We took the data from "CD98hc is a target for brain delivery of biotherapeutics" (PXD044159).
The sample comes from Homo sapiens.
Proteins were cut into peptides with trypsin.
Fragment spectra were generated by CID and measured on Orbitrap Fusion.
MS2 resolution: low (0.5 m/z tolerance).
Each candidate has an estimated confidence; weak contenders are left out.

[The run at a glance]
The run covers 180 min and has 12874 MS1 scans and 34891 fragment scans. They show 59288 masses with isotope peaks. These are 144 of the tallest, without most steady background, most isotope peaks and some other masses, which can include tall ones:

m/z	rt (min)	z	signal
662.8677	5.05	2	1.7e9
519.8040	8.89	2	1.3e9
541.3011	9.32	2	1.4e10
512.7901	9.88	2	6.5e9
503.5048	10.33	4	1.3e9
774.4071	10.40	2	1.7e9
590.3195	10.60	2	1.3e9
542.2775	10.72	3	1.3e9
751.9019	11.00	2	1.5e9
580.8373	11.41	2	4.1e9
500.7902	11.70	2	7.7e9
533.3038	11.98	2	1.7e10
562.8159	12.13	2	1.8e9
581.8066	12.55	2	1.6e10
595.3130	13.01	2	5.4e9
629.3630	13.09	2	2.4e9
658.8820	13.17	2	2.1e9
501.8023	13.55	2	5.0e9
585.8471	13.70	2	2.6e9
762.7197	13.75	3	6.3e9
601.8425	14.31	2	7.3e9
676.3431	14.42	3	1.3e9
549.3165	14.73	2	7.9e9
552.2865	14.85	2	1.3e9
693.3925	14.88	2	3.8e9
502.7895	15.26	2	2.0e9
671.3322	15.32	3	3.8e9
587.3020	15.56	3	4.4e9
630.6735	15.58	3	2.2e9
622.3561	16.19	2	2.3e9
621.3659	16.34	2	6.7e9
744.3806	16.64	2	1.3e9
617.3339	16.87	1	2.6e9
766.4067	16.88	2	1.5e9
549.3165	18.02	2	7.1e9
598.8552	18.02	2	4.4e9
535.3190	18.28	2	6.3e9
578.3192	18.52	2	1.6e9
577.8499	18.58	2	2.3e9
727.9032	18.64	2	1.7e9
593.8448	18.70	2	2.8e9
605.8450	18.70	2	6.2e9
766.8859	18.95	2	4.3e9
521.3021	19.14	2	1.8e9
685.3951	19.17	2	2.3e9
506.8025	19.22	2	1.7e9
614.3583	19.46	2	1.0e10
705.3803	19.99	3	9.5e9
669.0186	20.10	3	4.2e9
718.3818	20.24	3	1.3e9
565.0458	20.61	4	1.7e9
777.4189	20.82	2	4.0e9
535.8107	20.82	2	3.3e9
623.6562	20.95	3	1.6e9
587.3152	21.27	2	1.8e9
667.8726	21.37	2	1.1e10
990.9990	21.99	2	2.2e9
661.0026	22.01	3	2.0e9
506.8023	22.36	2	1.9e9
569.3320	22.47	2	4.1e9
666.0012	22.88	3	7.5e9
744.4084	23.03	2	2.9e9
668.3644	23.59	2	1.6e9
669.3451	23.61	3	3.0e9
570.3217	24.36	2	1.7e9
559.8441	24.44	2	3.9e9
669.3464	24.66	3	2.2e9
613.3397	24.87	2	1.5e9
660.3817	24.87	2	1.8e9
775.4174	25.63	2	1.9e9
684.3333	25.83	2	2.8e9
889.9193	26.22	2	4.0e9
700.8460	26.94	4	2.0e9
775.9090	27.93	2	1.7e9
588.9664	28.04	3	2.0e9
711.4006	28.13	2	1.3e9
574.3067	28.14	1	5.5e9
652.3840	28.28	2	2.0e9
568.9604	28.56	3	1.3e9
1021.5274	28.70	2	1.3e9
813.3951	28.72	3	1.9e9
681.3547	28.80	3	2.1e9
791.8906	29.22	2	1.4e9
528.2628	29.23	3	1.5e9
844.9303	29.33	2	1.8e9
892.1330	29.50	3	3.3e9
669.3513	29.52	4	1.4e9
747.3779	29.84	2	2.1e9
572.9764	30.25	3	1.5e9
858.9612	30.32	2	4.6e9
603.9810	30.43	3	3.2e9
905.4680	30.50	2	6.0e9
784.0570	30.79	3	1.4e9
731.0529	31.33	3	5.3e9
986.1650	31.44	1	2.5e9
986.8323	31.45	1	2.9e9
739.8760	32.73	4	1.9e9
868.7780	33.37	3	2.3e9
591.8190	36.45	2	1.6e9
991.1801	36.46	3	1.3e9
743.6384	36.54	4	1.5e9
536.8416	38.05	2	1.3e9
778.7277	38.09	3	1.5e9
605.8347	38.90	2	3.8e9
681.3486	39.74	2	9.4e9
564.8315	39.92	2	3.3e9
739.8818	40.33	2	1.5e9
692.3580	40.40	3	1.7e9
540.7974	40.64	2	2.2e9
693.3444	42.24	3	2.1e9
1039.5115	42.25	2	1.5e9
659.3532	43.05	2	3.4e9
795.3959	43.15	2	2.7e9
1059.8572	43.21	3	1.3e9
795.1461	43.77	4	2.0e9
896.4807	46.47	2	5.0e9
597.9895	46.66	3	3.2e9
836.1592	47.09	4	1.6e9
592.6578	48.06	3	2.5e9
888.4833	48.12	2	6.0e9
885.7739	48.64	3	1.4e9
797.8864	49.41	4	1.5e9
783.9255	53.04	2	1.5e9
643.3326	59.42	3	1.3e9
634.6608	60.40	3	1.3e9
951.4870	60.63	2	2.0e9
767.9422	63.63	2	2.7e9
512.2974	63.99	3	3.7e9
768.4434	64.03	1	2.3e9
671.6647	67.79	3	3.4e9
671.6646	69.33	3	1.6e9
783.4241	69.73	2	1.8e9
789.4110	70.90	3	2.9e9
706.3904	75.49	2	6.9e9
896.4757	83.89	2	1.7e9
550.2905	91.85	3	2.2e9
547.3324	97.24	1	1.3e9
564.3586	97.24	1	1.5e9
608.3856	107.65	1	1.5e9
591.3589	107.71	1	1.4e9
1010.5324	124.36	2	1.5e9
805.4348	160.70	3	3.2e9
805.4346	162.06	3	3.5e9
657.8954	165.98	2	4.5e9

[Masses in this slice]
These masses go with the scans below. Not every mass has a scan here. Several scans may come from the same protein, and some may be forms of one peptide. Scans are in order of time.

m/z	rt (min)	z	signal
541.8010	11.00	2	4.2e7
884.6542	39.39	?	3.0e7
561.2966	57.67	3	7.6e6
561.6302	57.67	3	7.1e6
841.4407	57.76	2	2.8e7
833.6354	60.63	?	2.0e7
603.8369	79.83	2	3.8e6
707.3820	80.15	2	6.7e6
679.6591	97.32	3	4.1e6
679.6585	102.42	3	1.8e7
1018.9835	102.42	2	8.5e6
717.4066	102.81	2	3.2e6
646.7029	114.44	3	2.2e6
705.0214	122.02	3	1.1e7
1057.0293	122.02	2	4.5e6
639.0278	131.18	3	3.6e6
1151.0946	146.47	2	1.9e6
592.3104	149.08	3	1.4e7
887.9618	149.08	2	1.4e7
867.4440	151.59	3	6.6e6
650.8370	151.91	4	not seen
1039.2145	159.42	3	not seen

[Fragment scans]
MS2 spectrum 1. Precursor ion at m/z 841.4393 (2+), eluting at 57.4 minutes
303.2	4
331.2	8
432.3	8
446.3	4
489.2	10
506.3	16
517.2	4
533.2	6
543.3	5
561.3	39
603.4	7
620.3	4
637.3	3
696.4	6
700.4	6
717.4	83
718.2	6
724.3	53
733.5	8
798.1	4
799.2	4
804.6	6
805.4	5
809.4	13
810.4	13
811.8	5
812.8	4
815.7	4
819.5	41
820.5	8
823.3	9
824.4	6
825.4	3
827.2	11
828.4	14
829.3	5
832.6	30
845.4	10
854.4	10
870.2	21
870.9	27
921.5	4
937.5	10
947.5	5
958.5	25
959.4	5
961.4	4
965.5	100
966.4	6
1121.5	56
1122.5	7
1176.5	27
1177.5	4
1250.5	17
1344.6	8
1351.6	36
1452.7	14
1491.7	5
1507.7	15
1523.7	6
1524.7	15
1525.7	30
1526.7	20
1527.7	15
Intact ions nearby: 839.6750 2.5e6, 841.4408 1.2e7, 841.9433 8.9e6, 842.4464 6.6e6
Sequence: [+229.1629]-TTEYLQPNPAYR, probability 99%
Source protein: Endophilin-A3 (SH3GL3, Q99963)
Peak annotations:
m/z 303.2: a1
m/z 331.2: b1
m/z 432.3: b2
m/z 489.2: y4-NH3
m/z 506.3: y4
m/z 533.2: a3
m/z 543.3: b3-H2O
m/z 561.3: b3
m/z 603.4: y5-NH3
m/z 620.3: y5
m/z 696.4: a4
m/z 700.4: y6-NH3
m/z 717.4: y6
m/z 718.2: y6 isotope
m/z 724.3: b4
m/z 809.4: a5
m/z 819.5: b5-H2O
m/z 820.5: b5-H2O isotope
m/z 828.4: y7-NH3
m/z 829.3: y7-NH3 isotope
m/z 832.6: p-H2O^2
m/z 845.4: y7
m/z 937.5: a6
m/z 947.5: b6-H2O
m/z 958.5: y8
m/z 959.4: y8 isotope
m/z 965.5: b6
m/z 966.4: b6 isotope
m/z 1121.5: y9
m/z 1122.5: y9 isotope
m/z 1176.5: b8
m/z 1177.5: b8 isotope
m/z 1250.5: y10
m/z 1344.6: b10
m/z 1351.6: y11
m/z 1507.7: b11

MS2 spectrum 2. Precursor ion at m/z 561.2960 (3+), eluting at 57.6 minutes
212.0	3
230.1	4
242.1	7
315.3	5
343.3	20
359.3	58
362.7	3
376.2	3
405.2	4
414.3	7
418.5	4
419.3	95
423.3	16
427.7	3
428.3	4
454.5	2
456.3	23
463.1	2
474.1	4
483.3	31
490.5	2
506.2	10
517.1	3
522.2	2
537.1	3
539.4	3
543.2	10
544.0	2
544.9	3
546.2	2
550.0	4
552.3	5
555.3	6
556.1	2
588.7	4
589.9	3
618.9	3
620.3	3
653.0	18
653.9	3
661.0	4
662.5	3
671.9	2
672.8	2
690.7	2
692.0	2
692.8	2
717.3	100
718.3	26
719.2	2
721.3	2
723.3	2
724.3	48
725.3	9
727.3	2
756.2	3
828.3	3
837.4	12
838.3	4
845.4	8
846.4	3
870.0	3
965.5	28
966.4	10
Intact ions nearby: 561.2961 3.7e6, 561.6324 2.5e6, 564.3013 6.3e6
The same neutral mass as scan 1, at another charge and at about the same time. Recurring here: scan 1's b4, b6, y4, y5, y6 and y7.
Sequence: [+229.1629]-TTEYLQPNPAYR, probability 90%
Source protein: Endophilin-A3 (SH3GL3, Q99963)
Peak annotations:
m/z 359.3: y6^2
m/z 419.3: b5^2
m/z 423.3: y7^2
m/z 483.3: b6^2
m/z 506.2: y4
m/z 543.2: b3-H2O
m/z 544.0: b3-H2O isotope
m/z 588.7: b8^2
m/z 620.3: y5
m/z 672.8: b10^2
m/z 717.3: y6
m/z 718.3: y6 isotope
m/z 724.3: b4
m/z 725.3: b4 isotope
m/z 837.4: b5
m/z 838.3: b5 isotope
m/z 845.4: y7
m/z 846.4: y7 isotope
m/z 965.5: b6
m/z 966.4: b6 isotope

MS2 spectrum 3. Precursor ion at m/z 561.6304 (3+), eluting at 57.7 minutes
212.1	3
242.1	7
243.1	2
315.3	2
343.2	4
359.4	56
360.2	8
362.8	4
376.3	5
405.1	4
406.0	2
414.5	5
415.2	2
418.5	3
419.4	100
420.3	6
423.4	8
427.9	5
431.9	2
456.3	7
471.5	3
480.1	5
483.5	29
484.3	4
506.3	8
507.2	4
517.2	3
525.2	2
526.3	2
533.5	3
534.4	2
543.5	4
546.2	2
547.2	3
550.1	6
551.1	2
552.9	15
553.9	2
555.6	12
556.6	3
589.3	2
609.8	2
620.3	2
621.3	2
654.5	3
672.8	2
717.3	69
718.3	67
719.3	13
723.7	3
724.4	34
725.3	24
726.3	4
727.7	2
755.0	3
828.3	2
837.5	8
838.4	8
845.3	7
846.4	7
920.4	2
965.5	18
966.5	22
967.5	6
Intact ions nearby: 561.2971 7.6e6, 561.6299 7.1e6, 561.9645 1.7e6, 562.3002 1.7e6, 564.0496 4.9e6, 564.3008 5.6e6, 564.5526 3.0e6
Sequence: [+229.1629]-TTEYLQPNPAYR isolated at M+1, probability 98%
Source protein: Endophilin-A3 (SH3GL3, Q99963)
Peak annotations:
m/z 359.4: y6^2
m/z 419.4: b5^2
m/z 423.4: y7^2
m/z 483.5: b6^2
m/z 506.3: y4
m/z 552.9: y9-NH3^2
m/z 555.6: p-H2O^3
m/z 620.3: y5
m/z 717.3: y6
m/z 724.4: b4
m/z 837.5: b5
m/z 845.3: y7
m/z 965.5: b6

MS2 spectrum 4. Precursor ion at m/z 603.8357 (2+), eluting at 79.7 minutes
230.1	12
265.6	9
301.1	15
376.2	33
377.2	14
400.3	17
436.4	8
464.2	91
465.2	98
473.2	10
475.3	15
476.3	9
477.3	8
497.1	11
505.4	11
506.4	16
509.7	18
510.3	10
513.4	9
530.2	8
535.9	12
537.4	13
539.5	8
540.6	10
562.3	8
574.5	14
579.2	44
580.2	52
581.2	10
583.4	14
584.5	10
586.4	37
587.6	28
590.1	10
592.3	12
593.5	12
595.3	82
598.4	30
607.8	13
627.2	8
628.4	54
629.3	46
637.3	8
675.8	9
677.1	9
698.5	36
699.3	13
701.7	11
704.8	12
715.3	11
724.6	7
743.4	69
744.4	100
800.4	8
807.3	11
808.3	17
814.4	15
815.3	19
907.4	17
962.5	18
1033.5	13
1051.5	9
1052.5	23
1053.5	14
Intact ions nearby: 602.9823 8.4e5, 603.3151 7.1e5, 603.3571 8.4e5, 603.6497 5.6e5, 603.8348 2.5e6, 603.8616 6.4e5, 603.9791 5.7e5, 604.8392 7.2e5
Sequence: [+229.1629]-AVIDDAFAR, probability 99%
Source protein: Matrix metalloproteinase-9 (MMP9, P14780)
Peak annotations:
m/z 301.1: b1
m/z 376.2: y3-NH3
m/z 400.3: b2
m/z 464.2: y4
m/z 513.4: b3
m/z 562.3: y5-NH3
m/z 579.2: y5
m/z 628.4: b4
m/z 743.4: b5
m/z 807.3: y7
m/z 814.4: b6

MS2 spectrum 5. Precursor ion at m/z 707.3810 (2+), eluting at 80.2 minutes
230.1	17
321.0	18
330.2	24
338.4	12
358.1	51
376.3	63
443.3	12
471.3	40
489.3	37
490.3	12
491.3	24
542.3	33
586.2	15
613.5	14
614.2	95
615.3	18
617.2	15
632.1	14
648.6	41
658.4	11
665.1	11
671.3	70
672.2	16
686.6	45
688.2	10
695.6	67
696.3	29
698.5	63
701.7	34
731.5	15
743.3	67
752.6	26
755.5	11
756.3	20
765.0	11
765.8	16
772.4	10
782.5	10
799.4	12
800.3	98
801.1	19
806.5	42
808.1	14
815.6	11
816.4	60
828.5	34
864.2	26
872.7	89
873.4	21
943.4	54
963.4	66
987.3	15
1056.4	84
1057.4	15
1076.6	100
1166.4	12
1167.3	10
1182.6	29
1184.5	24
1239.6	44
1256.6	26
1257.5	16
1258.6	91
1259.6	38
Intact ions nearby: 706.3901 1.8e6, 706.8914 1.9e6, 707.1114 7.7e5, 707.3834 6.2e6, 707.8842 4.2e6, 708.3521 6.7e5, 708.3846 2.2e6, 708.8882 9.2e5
Sequence: [+229.1629]-QLAEEYLYR, probability 99%
Source protein: Matrix metalloproteinase-9 (MMP9, P14780)
Peak annotations:
m/z 321.0: y2-NH3
m/z 330.2: a1
m/z 358.1: b1
m/z 443.3: a2
m/z 471.3: b2
m/z 542.3: b3
m/z 614.2: y4
m/z 615.3: y4 isotope
m/z 671.3: b4
m/z 672.2: b4 isotope
m/z 698.5: p-H2O^2
m/z 743.3: y5
m/z 772.4: a5
m/z 782.5: b5-H2O
m/z 800.3: b5
m/z 943.4: y7
m/z 963.4: b6
m/z 1056.4: y8
m/z 1057.4: y8 isotope
m/z 1076.6: b7
m/z 1239.6: b8

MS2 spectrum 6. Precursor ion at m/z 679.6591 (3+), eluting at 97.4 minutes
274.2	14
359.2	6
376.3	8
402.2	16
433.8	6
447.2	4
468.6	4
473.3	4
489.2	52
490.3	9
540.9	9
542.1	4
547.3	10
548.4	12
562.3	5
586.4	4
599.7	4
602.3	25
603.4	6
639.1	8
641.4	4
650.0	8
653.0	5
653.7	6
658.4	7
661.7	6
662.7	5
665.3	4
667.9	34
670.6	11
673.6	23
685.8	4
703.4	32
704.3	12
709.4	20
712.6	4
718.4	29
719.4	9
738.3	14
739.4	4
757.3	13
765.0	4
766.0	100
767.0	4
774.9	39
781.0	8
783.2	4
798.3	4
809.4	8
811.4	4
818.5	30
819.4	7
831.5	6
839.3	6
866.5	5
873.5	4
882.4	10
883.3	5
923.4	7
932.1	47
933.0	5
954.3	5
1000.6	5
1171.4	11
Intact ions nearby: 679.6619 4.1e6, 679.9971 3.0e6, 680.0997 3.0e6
Sequence: [+229.1629]-YDMVTDC[+57.0215]GYTISQVR, probability 99%
Source protein: Olfactomedin-like protein 3 (OLFML3, Q9NRN5)
Peak annotations:
m/z 274.2: y2
m/z 402.2: y3
m/z 433.8: y7^2
m/z 489.2: y4
m/z 586.4: b8^2
m/z 599.7: y10^2
m/z 602.3: y5
m/z 603.4: y5 isotope
m/z 667.9: b9^2
m/z 673.6: p-H2O^3
m/z 703.4: y6
m/z 704.3: y6 isotope
m/z 709.4: b10-H2O^2
m/z 718.4: b10^2
m/z 738.3: b4
m/z 739.4: b4 isotope
m/z 774.9: b11^2
m/z 809.4: b12-H2O^2
m/z 811.4: a5
m/z 818.5: b12^2
m/z 839.3: b5
m/z 866.5: y7
m/z 873.5: b13-H2O^2
m/z 882.4: b13^2
m/z 923.4: y8
m/z 932.1: b14^2
m/z 954.3: b6
m/z 1171.4: b8

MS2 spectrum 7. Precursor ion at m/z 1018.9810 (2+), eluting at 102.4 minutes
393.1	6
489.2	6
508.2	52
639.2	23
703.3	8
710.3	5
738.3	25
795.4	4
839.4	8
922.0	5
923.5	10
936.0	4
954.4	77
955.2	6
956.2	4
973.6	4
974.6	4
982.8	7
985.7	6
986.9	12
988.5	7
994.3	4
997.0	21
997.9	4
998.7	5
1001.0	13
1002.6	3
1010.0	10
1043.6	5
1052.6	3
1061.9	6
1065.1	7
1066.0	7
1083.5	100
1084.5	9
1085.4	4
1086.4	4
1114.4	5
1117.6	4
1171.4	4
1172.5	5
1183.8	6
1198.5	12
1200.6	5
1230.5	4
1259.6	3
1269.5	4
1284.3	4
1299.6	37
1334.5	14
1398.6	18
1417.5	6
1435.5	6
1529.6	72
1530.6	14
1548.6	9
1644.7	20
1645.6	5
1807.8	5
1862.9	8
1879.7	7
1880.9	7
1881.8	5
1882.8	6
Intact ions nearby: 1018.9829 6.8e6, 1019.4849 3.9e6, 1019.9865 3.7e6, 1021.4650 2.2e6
Same neutral mass as scan 6, in a different charge state, but 5 min later. The peaks in common include that scan's b4, b5, b6, b8, y4, y6 and y8.
Sequence: [+229.1629]-YDMVTDC[+57.0215]GYTISQVR, probability 99%
Source protein: Olfactomedin-like protein 3 (OLFML3, Q9NRN5)
Peak annotations:
m/z 393.1: b1
m/z 489.2: y4
m/z 508.2: b2
m/z 639.2: b3
m/z 703.3: y6
m/z 710.3: a4
m/z 738.3: b4
m/z 839.4: b5
m/z 923.5: y8
m/z 954.4: b6
m/z 955.2: b6 isotope
m/z 1010.0: p-H2O^2
m/z 1083.5: y9
m/z 1084.5: y9 isotope
m/z 1086.4: a7
m/z 1114.4: b7
m/z 1171.4: b8
m/z 1198.5: y10
m/z 1299.6: y11
m/z 1334.5: b9
m/z 1398.6: y12
m/z 1417.5: b10-H2O
m/z 1435.5: b10
m/z 1529.6: y13
m/z 1548.6: b11
m/z 1644.7: y14
m/z 1645.6: y14 isotope
m/z 1862.9: b14

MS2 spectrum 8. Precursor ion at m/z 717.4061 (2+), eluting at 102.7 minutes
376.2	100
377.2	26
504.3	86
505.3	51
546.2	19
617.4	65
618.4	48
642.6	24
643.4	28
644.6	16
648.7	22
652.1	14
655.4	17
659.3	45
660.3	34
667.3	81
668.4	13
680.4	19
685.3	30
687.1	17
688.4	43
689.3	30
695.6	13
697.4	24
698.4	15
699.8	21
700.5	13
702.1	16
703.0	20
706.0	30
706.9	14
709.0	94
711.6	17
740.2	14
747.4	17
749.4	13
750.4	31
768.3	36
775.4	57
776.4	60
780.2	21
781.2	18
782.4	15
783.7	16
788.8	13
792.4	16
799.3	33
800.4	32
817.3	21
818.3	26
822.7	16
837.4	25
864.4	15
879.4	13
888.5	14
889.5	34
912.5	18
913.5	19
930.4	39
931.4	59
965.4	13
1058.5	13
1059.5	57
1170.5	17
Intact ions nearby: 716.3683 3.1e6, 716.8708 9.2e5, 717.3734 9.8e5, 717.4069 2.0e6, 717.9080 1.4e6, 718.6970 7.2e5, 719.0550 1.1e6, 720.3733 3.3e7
Sequence: SSEELLSALQK[+229.1629], probability 99%
Source protein: Unconventional myosin-VI (MYO6, Q9UM54)
Peak annotations:
m/z 376.2: y1
m/z 377.2: y1 isotope
m/z 504.3: y2
m/z 546.2: b5
m/z 617.4: y3
m/z 659.3: b6
m/z 688.4: y4
m/z 775.4: y5
m/z 817.3: b8
m/z 888.5: y6
m/z 912.5: b9-H2O
m/z 930.4: b9
m/z 1058.5: b10

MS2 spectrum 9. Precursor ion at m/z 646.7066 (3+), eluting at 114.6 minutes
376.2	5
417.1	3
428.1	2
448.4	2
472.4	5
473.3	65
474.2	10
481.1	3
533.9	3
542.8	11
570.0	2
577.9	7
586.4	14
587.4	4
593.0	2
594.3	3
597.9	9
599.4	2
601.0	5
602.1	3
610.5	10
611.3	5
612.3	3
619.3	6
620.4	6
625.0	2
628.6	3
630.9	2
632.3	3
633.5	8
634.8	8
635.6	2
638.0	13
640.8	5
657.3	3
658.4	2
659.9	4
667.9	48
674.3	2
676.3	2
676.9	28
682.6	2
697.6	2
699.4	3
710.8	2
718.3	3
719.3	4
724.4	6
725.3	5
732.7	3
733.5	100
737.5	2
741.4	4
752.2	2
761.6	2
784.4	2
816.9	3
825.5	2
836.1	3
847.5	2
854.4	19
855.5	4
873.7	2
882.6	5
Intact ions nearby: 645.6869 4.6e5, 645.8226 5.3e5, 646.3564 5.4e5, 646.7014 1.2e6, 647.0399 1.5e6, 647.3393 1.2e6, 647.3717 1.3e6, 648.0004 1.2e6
Sequence: [+229.1629]-DEPGLLPEGGSALPK[+229.1629], probability 99%
Source protein: NHS-like protein 2 (NHSL2, Q5HYW2)
Peak annotations:
m/z 376.2: y1
m/z 473.3: y2
m/z 542.8: y9^2
m/z 586.4: y3
m/z 587.4: y3 isotope
m/z 597.9: b10^2
m/z 657.3: y4
m/z 667.9: b12-H2O^2
m/z 676.9: b12^2
m/z 733.5: b13^2
m/z 741.4: b5
m/z 854.4: b6
m/z 855.5: b6 isotope

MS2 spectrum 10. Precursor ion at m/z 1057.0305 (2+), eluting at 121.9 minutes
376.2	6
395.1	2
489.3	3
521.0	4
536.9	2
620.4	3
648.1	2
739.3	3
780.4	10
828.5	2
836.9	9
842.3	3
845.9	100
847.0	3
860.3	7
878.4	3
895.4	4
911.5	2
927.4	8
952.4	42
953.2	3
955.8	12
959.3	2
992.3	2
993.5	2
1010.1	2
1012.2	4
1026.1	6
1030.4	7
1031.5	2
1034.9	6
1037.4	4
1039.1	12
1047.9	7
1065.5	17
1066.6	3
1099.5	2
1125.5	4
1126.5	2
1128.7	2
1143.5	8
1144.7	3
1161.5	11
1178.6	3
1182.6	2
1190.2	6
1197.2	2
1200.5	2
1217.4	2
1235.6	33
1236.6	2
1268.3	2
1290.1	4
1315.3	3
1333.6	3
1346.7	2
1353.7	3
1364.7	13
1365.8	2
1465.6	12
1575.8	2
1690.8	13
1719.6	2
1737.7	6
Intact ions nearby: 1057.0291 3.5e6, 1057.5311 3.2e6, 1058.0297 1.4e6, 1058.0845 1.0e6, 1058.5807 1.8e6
Sequence: TTGYPQTEGLLGDC[+57.0215]MLK[+229.1629], probability 99%
Source protein: Endophilin-A3 (SH3GL3, Q99963)
Peak annotations:
m/z 376.2: y1
m/z 395.1: a4
m/z 489.3: y2
m/z 620.4: y3
m/z 648.1: b6
m/z 780.4: y4
m/z 836.9: y13-H2O^2
m/z 845.9: y13^2
m/z 860.3: b8-H2O
m/z 895.4: y5
m/z 927.4: y14^2
m/z 952.4: y6
m/z 953.2: y6 isotope
m/z 955.8: y15^2
m/z 1030.4: b10-H2O
m/z 1047.9: p-H2O^2
m/z 1065.5: y7
m/z 1066.6: y7 isotope
m/z 1143.5: b11-H2O
m/z 1144.7: b11-H2O isotope
m/z 1161.5: b11
m/z 1178.6: y8
m/z 1200.5: b12-H2O
m/z 1235.6: y9
m/z 1236.6: y9 isotope
m/z 1333.6: b13
m/z 1346.7: y10-H2O
m/z 1364.7: y10
m/z 1365.8: y10 isotope
m/z 1465.6: y11
m/z 1575.8: y12-H2O
m/z 1690.8: y13
m/z 1719.6: b16-H2O
m/z 1737.7: b16

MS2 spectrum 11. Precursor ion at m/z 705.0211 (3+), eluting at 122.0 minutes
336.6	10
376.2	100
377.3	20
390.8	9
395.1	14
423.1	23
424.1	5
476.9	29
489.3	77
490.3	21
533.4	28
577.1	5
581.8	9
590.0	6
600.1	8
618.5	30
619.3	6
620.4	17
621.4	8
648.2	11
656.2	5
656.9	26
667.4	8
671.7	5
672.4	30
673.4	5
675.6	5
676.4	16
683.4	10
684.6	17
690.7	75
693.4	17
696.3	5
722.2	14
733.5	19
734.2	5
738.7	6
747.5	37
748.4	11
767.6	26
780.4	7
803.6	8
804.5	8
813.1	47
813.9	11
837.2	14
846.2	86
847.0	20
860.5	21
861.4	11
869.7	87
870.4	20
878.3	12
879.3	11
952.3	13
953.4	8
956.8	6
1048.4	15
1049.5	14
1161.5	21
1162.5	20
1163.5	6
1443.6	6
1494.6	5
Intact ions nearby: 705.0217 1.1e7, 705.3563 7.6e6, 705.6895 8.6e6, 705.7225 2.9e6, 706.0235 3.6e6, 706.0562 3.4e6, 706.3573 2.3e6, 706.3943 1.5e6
Same neutral mass as scan 10, in a different charge state and at about the same time. Shared peaks include scan 10's b6, b11, y1, y2, y3, y4, y6 and y13^2.
Sequence: TTGYPQTEGLLGDC[+57.0215]MLK[+229.1629], probability 99%
Source protein: Endophilin-A3 (SH3GL3, Q99963)
Peak annotations:
m/z 376.2: y1
m/z 377.3: y1 isotope
m/z 390.8: y4^2
m/z 395.1: a4
m/z 423.1: b4
m/z 424.1: b4 isotope
m/z 476.9: y6^2
m/z 489.3: y2
m/z 490.3: y2 isotope
m/z 533.4: y7^2
m/z 590.0: y8^2
m/z 618.5: y9^2
m/z 620.4: y3
m/z 621.4: y3 isotope
m/z 648.2: b6
m/z 667.4: b13^2
m/z 733.5: y11^2
m/z 747.5: b14^2
m/z 780.4: y4
m/z 813.1: b15^2
m/z 846.2: y13^2
m/z 860.5: b16-H2O^2
m/z 869.7: b16^2
m/z 878.3: b8
m/z 952.3: y6
m/z 953.4: y6 isotope
m/z 1048.4: b10
m/z 1161.5: b11
m/z 1162.5: b11 isotope

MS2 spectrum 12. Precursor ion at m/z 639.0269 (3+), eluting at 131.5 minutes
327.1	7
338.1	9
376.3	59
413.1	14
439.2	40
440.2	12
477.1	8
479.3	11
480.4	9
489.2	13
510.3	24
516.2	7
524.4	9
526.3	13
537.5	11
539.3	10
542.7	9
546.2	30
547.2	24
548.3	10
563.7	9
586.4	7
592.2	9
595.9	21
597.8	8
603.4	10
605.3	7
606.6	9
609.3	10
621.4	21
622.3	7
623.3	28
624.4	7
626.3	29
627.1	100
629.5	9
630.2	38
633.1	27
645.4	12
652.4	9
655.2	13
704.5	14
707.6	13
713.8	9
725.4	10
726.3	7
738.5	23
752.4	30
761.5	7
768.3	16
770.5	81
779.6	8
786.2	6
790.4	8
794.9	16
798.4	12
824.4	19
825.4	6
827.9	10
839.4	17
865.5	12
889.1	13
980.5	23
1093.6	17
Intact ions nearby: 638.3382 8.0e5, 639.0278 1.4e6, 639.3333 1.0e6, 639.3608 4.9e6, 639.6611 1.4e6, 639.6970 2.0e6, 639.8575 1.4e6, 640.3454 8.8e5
Sequence: VNIIGEVVDQGSTNLK[+229.1629], probability 99%
Source protein: Gamma-adducin (ADD3, Q9UEY8)
Peak annotations:
m/z 327.1: b3
m/z 376.3: y1
m/z 479.3: b5-H2O
m/z 489.2: y2
m/z 546.2: y8^2
m/z 586.4: y3-NH3
m/z 595.9: y9^2
m/z 603.4: y3
m/z 609.3: b6-NH3
m/z 626.3: b6
m/z 633.1: p-H2O^3
m/z 645.4: y10^2
m/z 704.5: y4
m/z 713.8: b14^2
m/z 725.4: b7
m/z 738.5: y12^2
m/z 761.5: b15-H2O^2
m/z 770.5: b15^2
m/z 794.9: y13^2
m/z 824.4: b8
m/z 825.4: b8 isotope

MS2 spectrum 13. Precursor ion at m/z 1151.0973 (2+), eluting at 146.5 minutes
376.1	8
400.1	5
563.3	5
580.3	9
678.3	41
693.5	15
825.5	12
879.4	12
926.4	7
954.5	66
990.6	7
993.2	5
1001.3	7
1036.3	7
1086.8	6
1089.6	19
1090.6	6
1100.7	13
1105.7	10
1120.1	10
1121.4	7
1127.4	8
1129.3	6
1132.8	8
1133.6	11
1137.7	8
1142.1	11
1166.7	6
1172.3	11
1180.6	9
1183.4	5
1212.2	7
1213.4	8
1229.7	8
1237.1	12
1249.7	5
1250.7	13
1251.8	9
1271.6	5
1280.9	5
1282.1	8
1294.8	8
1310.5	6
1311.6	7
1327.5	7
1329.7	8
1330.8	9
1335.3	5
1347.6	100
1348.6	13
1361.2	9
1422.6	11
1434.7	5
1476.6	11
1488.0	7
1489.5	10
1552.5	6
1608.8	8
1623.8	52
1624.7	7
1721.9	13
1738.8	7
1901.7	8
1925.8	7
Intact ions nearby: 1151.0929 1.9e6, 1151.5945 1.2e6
Sequence: [+229.1629]-GLYDFEPENQGELGFK[+229.1629], probability 99%
Source protein: Endophilin-A3 (SH3GL3, Q99963)
Peak annotations:
m/z 376.1: y1
m/z 400.1: b2
m/z 580.3: y3
m/z 678.3: b4
m/z 693.5: y4
m/z 825.5: b5
m/z 879.4: y6
m/z 926.4: a6
m/z 954.5: b6
m/z 990.6: y7-NH3
m/z 1121.4: y8
m/z 1142.1: p-H2O^2
m/z 1180.6: b8
m/z 1250.7: y9
m/z 1251.8: y9 isotope
m/z 1329.7: y10-H2O
m/z 1347.6: y10
m/z 1348.6: y10 isotope
m/z 1422.6: b10
m/z 1476.6: y11
m/z 1608.8: b12
m/z 1623.8: y12
m/z 1624.7: y12 isotope
m/z 1721.9: b13
m/z 1738.8: y13
m/z 1925.8: b15

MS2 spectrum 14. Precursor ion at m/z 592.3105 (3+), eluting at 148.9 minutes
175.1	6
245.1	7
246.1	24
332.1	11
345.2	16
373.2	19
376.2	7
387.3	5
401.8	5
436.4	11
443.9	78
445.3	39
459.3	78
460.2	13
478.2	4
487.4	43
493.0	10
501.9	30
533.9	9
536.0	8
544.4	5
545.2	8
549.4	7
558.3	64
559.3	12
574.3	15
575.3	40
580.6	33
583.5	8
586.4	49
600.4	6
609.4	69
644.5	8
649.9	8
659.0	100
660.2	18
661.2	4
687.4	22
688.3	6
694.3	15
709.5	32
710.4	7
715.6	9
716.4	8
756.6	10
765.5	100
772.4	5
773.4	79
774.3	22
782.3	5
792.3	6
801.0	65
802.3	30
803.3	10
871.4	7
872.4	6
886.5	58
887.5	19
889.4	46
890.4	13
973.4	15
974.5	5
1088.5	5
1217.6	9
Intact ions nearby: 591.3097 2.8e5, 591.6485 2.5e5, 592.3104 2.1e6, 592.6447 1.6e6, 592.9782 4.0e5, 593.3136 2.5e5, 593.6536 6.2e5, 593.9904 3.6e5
Sequence: [+229.1629]-WEDILSDEVNVAR, probability 99%
Source protein: Cartilage acidic protein 1 (CRTAC1, Q9NQ79)
Peak annotations:
m/z 175.1: y1
m/z 246.1: y2
m/z 345.2: y3
m/z 401.8: y7^2
m/z 436.4: y8-H2O^2
m/z 443.9: b5^2
m/z 445.3: y8^2
m/z 459.3: y4
m/z 460.2: y4 isotope
m/z 478.2: b6-H2O^2
m/z 487.4: b6^2
m/z 493.0: y9-H2O^2
m/z 501.9: y9^2
m/z 536.0: b7-H2O^2
m/z 545.2: b2
m/z 549.4: y10-H2O^2
m/z 558.3: y5
m/z 559.3: y5 isotope
m/z 586.4: p-H2O^3
m/z 600.4: b8-H2O^2
m/z 609.4: b8^2
m/z 649.9: b9-H2O^2
m/z 659.0: b9^2
m/z 660.2: b3
m/z 661.2: b3 isotope
m/z 687.4: y6
m/z 688.3: y6 isotope
m/z 715.6: b10^2
m/z 756.6: b11-H2O^2
m/z 765.5: b11^2
m/z 773.4: b4
m/z 774.3: b4 isotope
m/z 801.0: b12^2
m/z 802.3: y7
m/z 803.3: y7 isotope
m/z 871.4: y8-H2O
m/z 886.5: b5
m/z 887.5: b5 isotope
m/z 889.4: y8
m/z 890.4: y8 isotope
m/z 973.4: b6
m/z 974.5: b6 isotope
m/z 1088.5: b7
m/z 1217.6: b8

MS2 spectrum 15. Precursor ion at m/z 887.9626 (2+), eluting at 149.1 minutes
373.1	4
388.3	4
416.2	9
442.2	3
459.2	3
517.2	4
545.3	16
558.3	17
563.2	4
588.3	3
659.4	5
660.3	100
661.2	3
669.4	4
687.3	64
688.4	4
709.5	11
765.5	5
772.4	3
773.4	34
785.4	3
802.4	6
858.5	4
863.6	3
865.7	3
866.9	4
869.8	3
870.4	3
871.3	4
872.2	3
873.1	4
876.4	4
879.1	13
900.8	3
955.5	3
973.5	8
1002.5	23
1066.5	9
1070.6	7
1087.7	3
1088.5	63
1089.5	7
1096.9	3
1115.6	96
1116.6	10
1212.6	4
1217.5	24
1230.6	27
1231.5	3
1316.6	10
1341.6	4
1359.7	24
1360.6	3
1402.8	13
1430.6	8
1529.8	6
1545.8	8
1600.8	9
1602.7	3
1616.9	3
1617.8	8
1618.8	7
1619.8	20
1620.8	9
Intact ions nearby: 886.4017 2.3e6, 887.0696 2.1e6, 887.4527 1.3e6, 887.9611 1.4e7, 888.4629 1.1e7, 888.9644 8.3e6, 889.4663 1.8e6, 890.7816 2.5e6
Same neutral mass as scan 14, in a different charge state and at about the same time. The peaks in common include scan 14's b4, b6, b7, b8, y4, y5, y6 and y7.
Sequence: [+229.1629]-WEDILSDEVNVAR, probability 99%
Source protein: Cartilage acidic protein 1 (CRTAC1, Q9NQ79)
Peak annotations:
m/z 388.3: a1
m/z 416.2: b1
m/z 442.2: y4-NH3
m/z 459.2: y4
m/z 517.2: a2
m/z 545.3: b2
m/z 558.3: y5
m/z 660.3: b3
m/z 661.2: b3 isotope
m/z 669.4: y6-H2O
m/z 687.3: y6
m/z 688.4: y6 isotope
m/z 773.4: b4
m/z 785.4: y7-NH3
m/z 802.4: y7
m/z 858.5: a5
m/z 879.1: p-H2O^2
m/z 955.5: b6-H2O
m/z 973.5: b6
m/z 1002.5: y9
m/z 1070.6: b7-H2O
m/z 1088.5: b7
m/z 1089.5: b7 isotope
m/z 1115.6: y10
m/z 1116.6: y10 isotope
m/z 1212.6: y11-H2O
m/z 1217.5: b8
m/z 1230.6: y11
m/z 1231.5: y11 isotope
m/z 1316.6: b9
m/z 1341.6: y12-H2O
m/z 1359.7: y12
m/z 1360.6: y12 isotope
m/z 1402.8: a10
m/z 1430.6: b10
m/z 1529.8: b11
m/z 1600.8: b12

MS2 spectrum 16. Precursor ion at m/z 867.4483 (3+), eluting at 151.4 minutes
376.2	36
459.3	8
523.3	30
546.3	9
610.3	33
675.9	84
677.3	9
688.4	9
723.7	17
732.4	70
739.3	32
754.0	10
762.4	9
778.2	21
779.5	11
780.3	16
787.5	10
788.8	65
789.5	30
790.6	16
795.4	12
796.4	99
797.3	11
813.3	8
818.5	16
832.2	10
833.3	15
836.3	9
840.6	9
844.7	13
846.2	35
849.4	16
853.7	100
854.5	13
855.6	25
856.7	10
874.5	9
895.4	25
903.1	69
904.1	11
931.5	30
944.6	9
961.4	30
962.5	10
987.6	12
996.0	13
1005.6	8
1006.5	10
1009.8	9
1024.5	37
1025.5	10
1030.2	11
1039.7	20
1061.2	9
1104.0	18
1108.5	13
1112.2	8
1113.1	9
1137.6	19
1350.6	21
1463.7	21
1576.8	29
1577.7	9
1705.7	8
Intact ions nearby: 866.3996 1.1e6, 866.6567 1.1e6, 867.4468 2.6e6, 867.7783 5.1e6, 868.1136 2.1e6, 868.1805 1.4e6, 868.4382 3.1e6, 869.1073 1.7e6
Sequence: [+229.1629]-ELGEDSTFGNALIEVGESM[+15.9949]K[+229.1629], probability 99%
Source protein: Endophilin-A3 (SH3GL3, Q99963)
Peak annotations:
m/z 376.2: y1
m/z 523.3: y2
m/z 610.3: y3
m/z 675.9: b11^2
m/z 732.4: b12^2
m/z 739.3: y4
m/z 788.8: b13^2
m/z 796.4: y5
m/z 797.3: y5 isotope
m/z 853.7: b14^2
m/z 895.4: y6
m/z 903.1: b15^2
m/z 931.5: b16^2
m/z 961.4: b7
m/z 962.5: b7 isotope
m/z 996.0: b17^2
m/z 1006.5: y7-H2O
m/z 1024.5: y7
m/z 1025.5: y7 isotope
m/z 1039.7: b18^2
m/z 1104.0: b19-H2O^2
m/z 1108.5: b8
m/z 1137.6: y8
m/z 1350.6: b11
m/z 1463.7: b12
m/z 1576.8: b13
m/z 1577.7: b13 isotope
m/z 1705.7: b14

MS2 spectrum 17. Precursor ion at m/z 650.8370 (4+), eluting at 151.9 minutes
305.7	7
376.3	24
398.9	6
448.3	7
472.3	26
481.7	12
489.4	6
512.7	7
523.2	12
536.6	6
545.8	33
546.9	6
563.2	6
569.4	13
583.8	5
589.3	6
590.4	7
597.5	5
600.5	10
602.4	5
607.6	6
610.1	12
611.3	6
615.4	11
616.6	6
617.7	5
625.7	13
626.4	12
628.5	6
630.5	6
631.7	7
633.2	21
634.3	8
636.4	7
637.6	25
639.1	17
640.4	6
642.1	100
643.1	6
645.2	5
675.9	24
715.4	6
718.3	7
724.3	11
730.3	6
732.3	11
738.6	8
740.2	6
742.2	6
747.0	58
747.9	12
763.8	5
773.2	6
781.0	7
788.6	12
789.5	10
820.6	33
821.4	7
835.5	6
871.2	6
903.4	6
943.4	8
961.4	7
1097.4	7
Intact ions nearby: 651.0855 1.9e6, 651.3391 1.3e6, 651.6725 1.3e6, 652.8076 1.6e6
The same neutral mass as scan 16, in a different charge state. Shared peaks include that scan's b7, b11^2, b12^2, y1, y2 and y3.
Sequence: [+229.1629]-ELGEDSTFGNALIEVGESM[+15.9949]K[+229.1629], probability 99%
Source protein: Endophilin-A3 (SH3GL3, Q99963)
Peak annotations:
m/z 376.3: y1
m/z 472.3: b2
m/z 523.2: y2
m/z 569.4: y8^2
m/z 610.1: y3
m/z 625.7: y9^2
m/z 675.9: b11^2
m/z 718.3: y11^2
m/z 732.3: b12^2
m/z 747.0: y12^2
m/z 773.2: b5
m/z 820.6: y13^2
m/z 961.4: b7

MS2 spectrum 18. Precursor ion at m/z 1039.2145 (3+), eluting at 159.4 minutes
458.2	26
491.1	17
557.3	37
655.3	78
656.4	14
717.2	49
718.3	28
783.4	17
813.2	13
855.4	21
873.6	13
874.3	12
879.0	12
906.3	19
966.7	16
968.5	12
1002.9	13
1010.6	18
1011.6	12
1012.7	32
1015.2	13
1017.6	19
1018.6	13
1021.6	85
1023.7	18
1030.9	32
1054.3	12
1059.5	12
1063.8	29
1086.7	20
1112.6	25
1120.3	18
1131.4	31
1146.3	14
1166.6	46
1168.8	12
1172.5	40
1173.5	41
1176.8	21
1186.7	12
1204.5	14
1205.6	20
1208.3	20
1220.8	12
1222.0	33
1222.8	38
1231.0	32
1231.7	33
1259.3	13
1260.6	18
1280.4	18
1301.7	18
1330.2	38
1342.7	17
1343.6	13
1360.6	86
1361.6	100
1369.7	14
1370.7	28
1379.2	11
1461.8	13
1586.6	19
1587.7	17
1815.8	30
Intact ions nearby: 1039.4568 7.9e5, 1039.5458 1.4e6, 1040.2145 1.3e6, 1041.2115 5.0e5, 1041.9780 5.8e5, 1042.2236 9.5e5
Sequence: [+229.1629]-IDVPQDLEDDLTATPLSHATVPQSPAR, probability 90%
Source protein: SNF-related serine/threonine-protein kinase (SNRK, Q9NRH2)
Peak annotations:
m/z 458.2: b2
m/z 557.3: b3
m/z 655.3: y6
m/z 656.4: y6 isotope
m/z 855.4: y8
m/z 874.3: y17^2
m/z 1010.6: b7
m/z 1011.6: b7 isotope
m/z 1086.7: b18-H2O^2
m/z 1131.4: b19^2
m/z 1172.5: b20-H2O^2
m/z 1231.0: b21^2
m/z 1231.7: y23^2
m/z 1280.4: y24^2
m/z 1330.2: y25^2
m/z 1360.6: y13
m/z 1369.7: b10
m/z 1461.8: y14

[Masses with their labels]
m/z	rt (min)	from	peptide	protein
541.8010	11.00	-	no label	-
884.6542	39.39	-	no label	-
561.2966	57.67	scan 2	[+229.1629]-TTEYLQPNPAYR	SH3GL3
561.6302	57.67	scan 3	[+229.1629]-TTEYLQPNPAYR isolated at M+1	SH3GL3
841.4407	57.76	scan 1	[+229.1629]-TTEYLQPNPAYR	SH3GL3
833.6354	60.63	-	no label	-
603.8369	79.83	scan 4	[+229.1629]-AVIDDAFAR	MMP9
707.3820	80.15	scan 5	[+229.1629]-QLAEEYLYR	MMP9
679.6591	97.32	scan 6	[+229.1629]-YDMVTDC[+57.0215]GYTISQVR	OLFML3
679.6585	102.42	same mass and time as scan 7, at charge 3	[+229.1629]-YDMVTDC[+57.0215]GYTISQVR	OLFML3
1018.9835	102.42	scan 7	[+229.1629]-YDMVTDC[+57.0215]GYTISQVR	OLFML3
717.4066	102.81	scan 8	SSEELLSALQK[+229.1629]	MYO6
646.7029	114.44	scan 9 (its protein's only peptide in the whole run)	[+229.1629]-DEPGLLPEGGSALPK[+229.1629]	NHSL2 (rests on one peptide)
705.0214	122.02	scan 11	TTGYPQTEGLLGDC[+57.0215]MLK[+229.1629]	SH3GL3
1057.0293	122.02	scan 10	TTGYPQTEGLLGDC[+57.0215]MLK[+229.1629]	SH3GL3
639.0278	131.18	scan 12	VNIIGEVVDQGSTNLK[+229.1629]	ADD3
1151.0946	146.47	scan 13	[+229.1629]-GLYDFEPENQGELGFK[+229.1629]	SH3GL3
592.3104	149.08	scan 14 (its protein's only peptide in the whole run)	[+229.1629]-WEDILSDEVNVAR	CRTAC1 (rests on one peptide)
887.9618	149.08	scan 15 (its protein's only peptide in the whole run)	[+229.1629]-WEDILSDEVNVAR	CRTAC1 (rests on one peptide)
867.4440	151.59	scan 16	[+229.1629]-ELGEDSTFGNALIEVGESM[+15.9949]K[+229.1629]	SH3GL3
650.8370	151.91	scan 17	[+229.1629]-ELGEDSTFGNALIEVGESM[+15.9949]K[+229.1629]	SH3GL3
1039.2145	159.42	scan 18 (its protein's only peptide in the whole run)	[+229.1629]-IDVPQDLEDDLTATPLSHATVPQSPAR	SNRK (rests on one peptide)

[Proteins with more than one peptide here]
- Scans 1, 2, 3, 10, 11, 13, 16 and 17: 4 peptides of Endophilin-A3 (SH3GL3, Q99963). These scans cover residues 54-65, 83-99, 103-122 and 292-307 of its 347 residues.
- Scans 4 and 5: 2 peptides of Matrix metalloproteinase-9 (MMP9, P14780). These scans cover residues 43-51 and 135-143 of its 707 residues.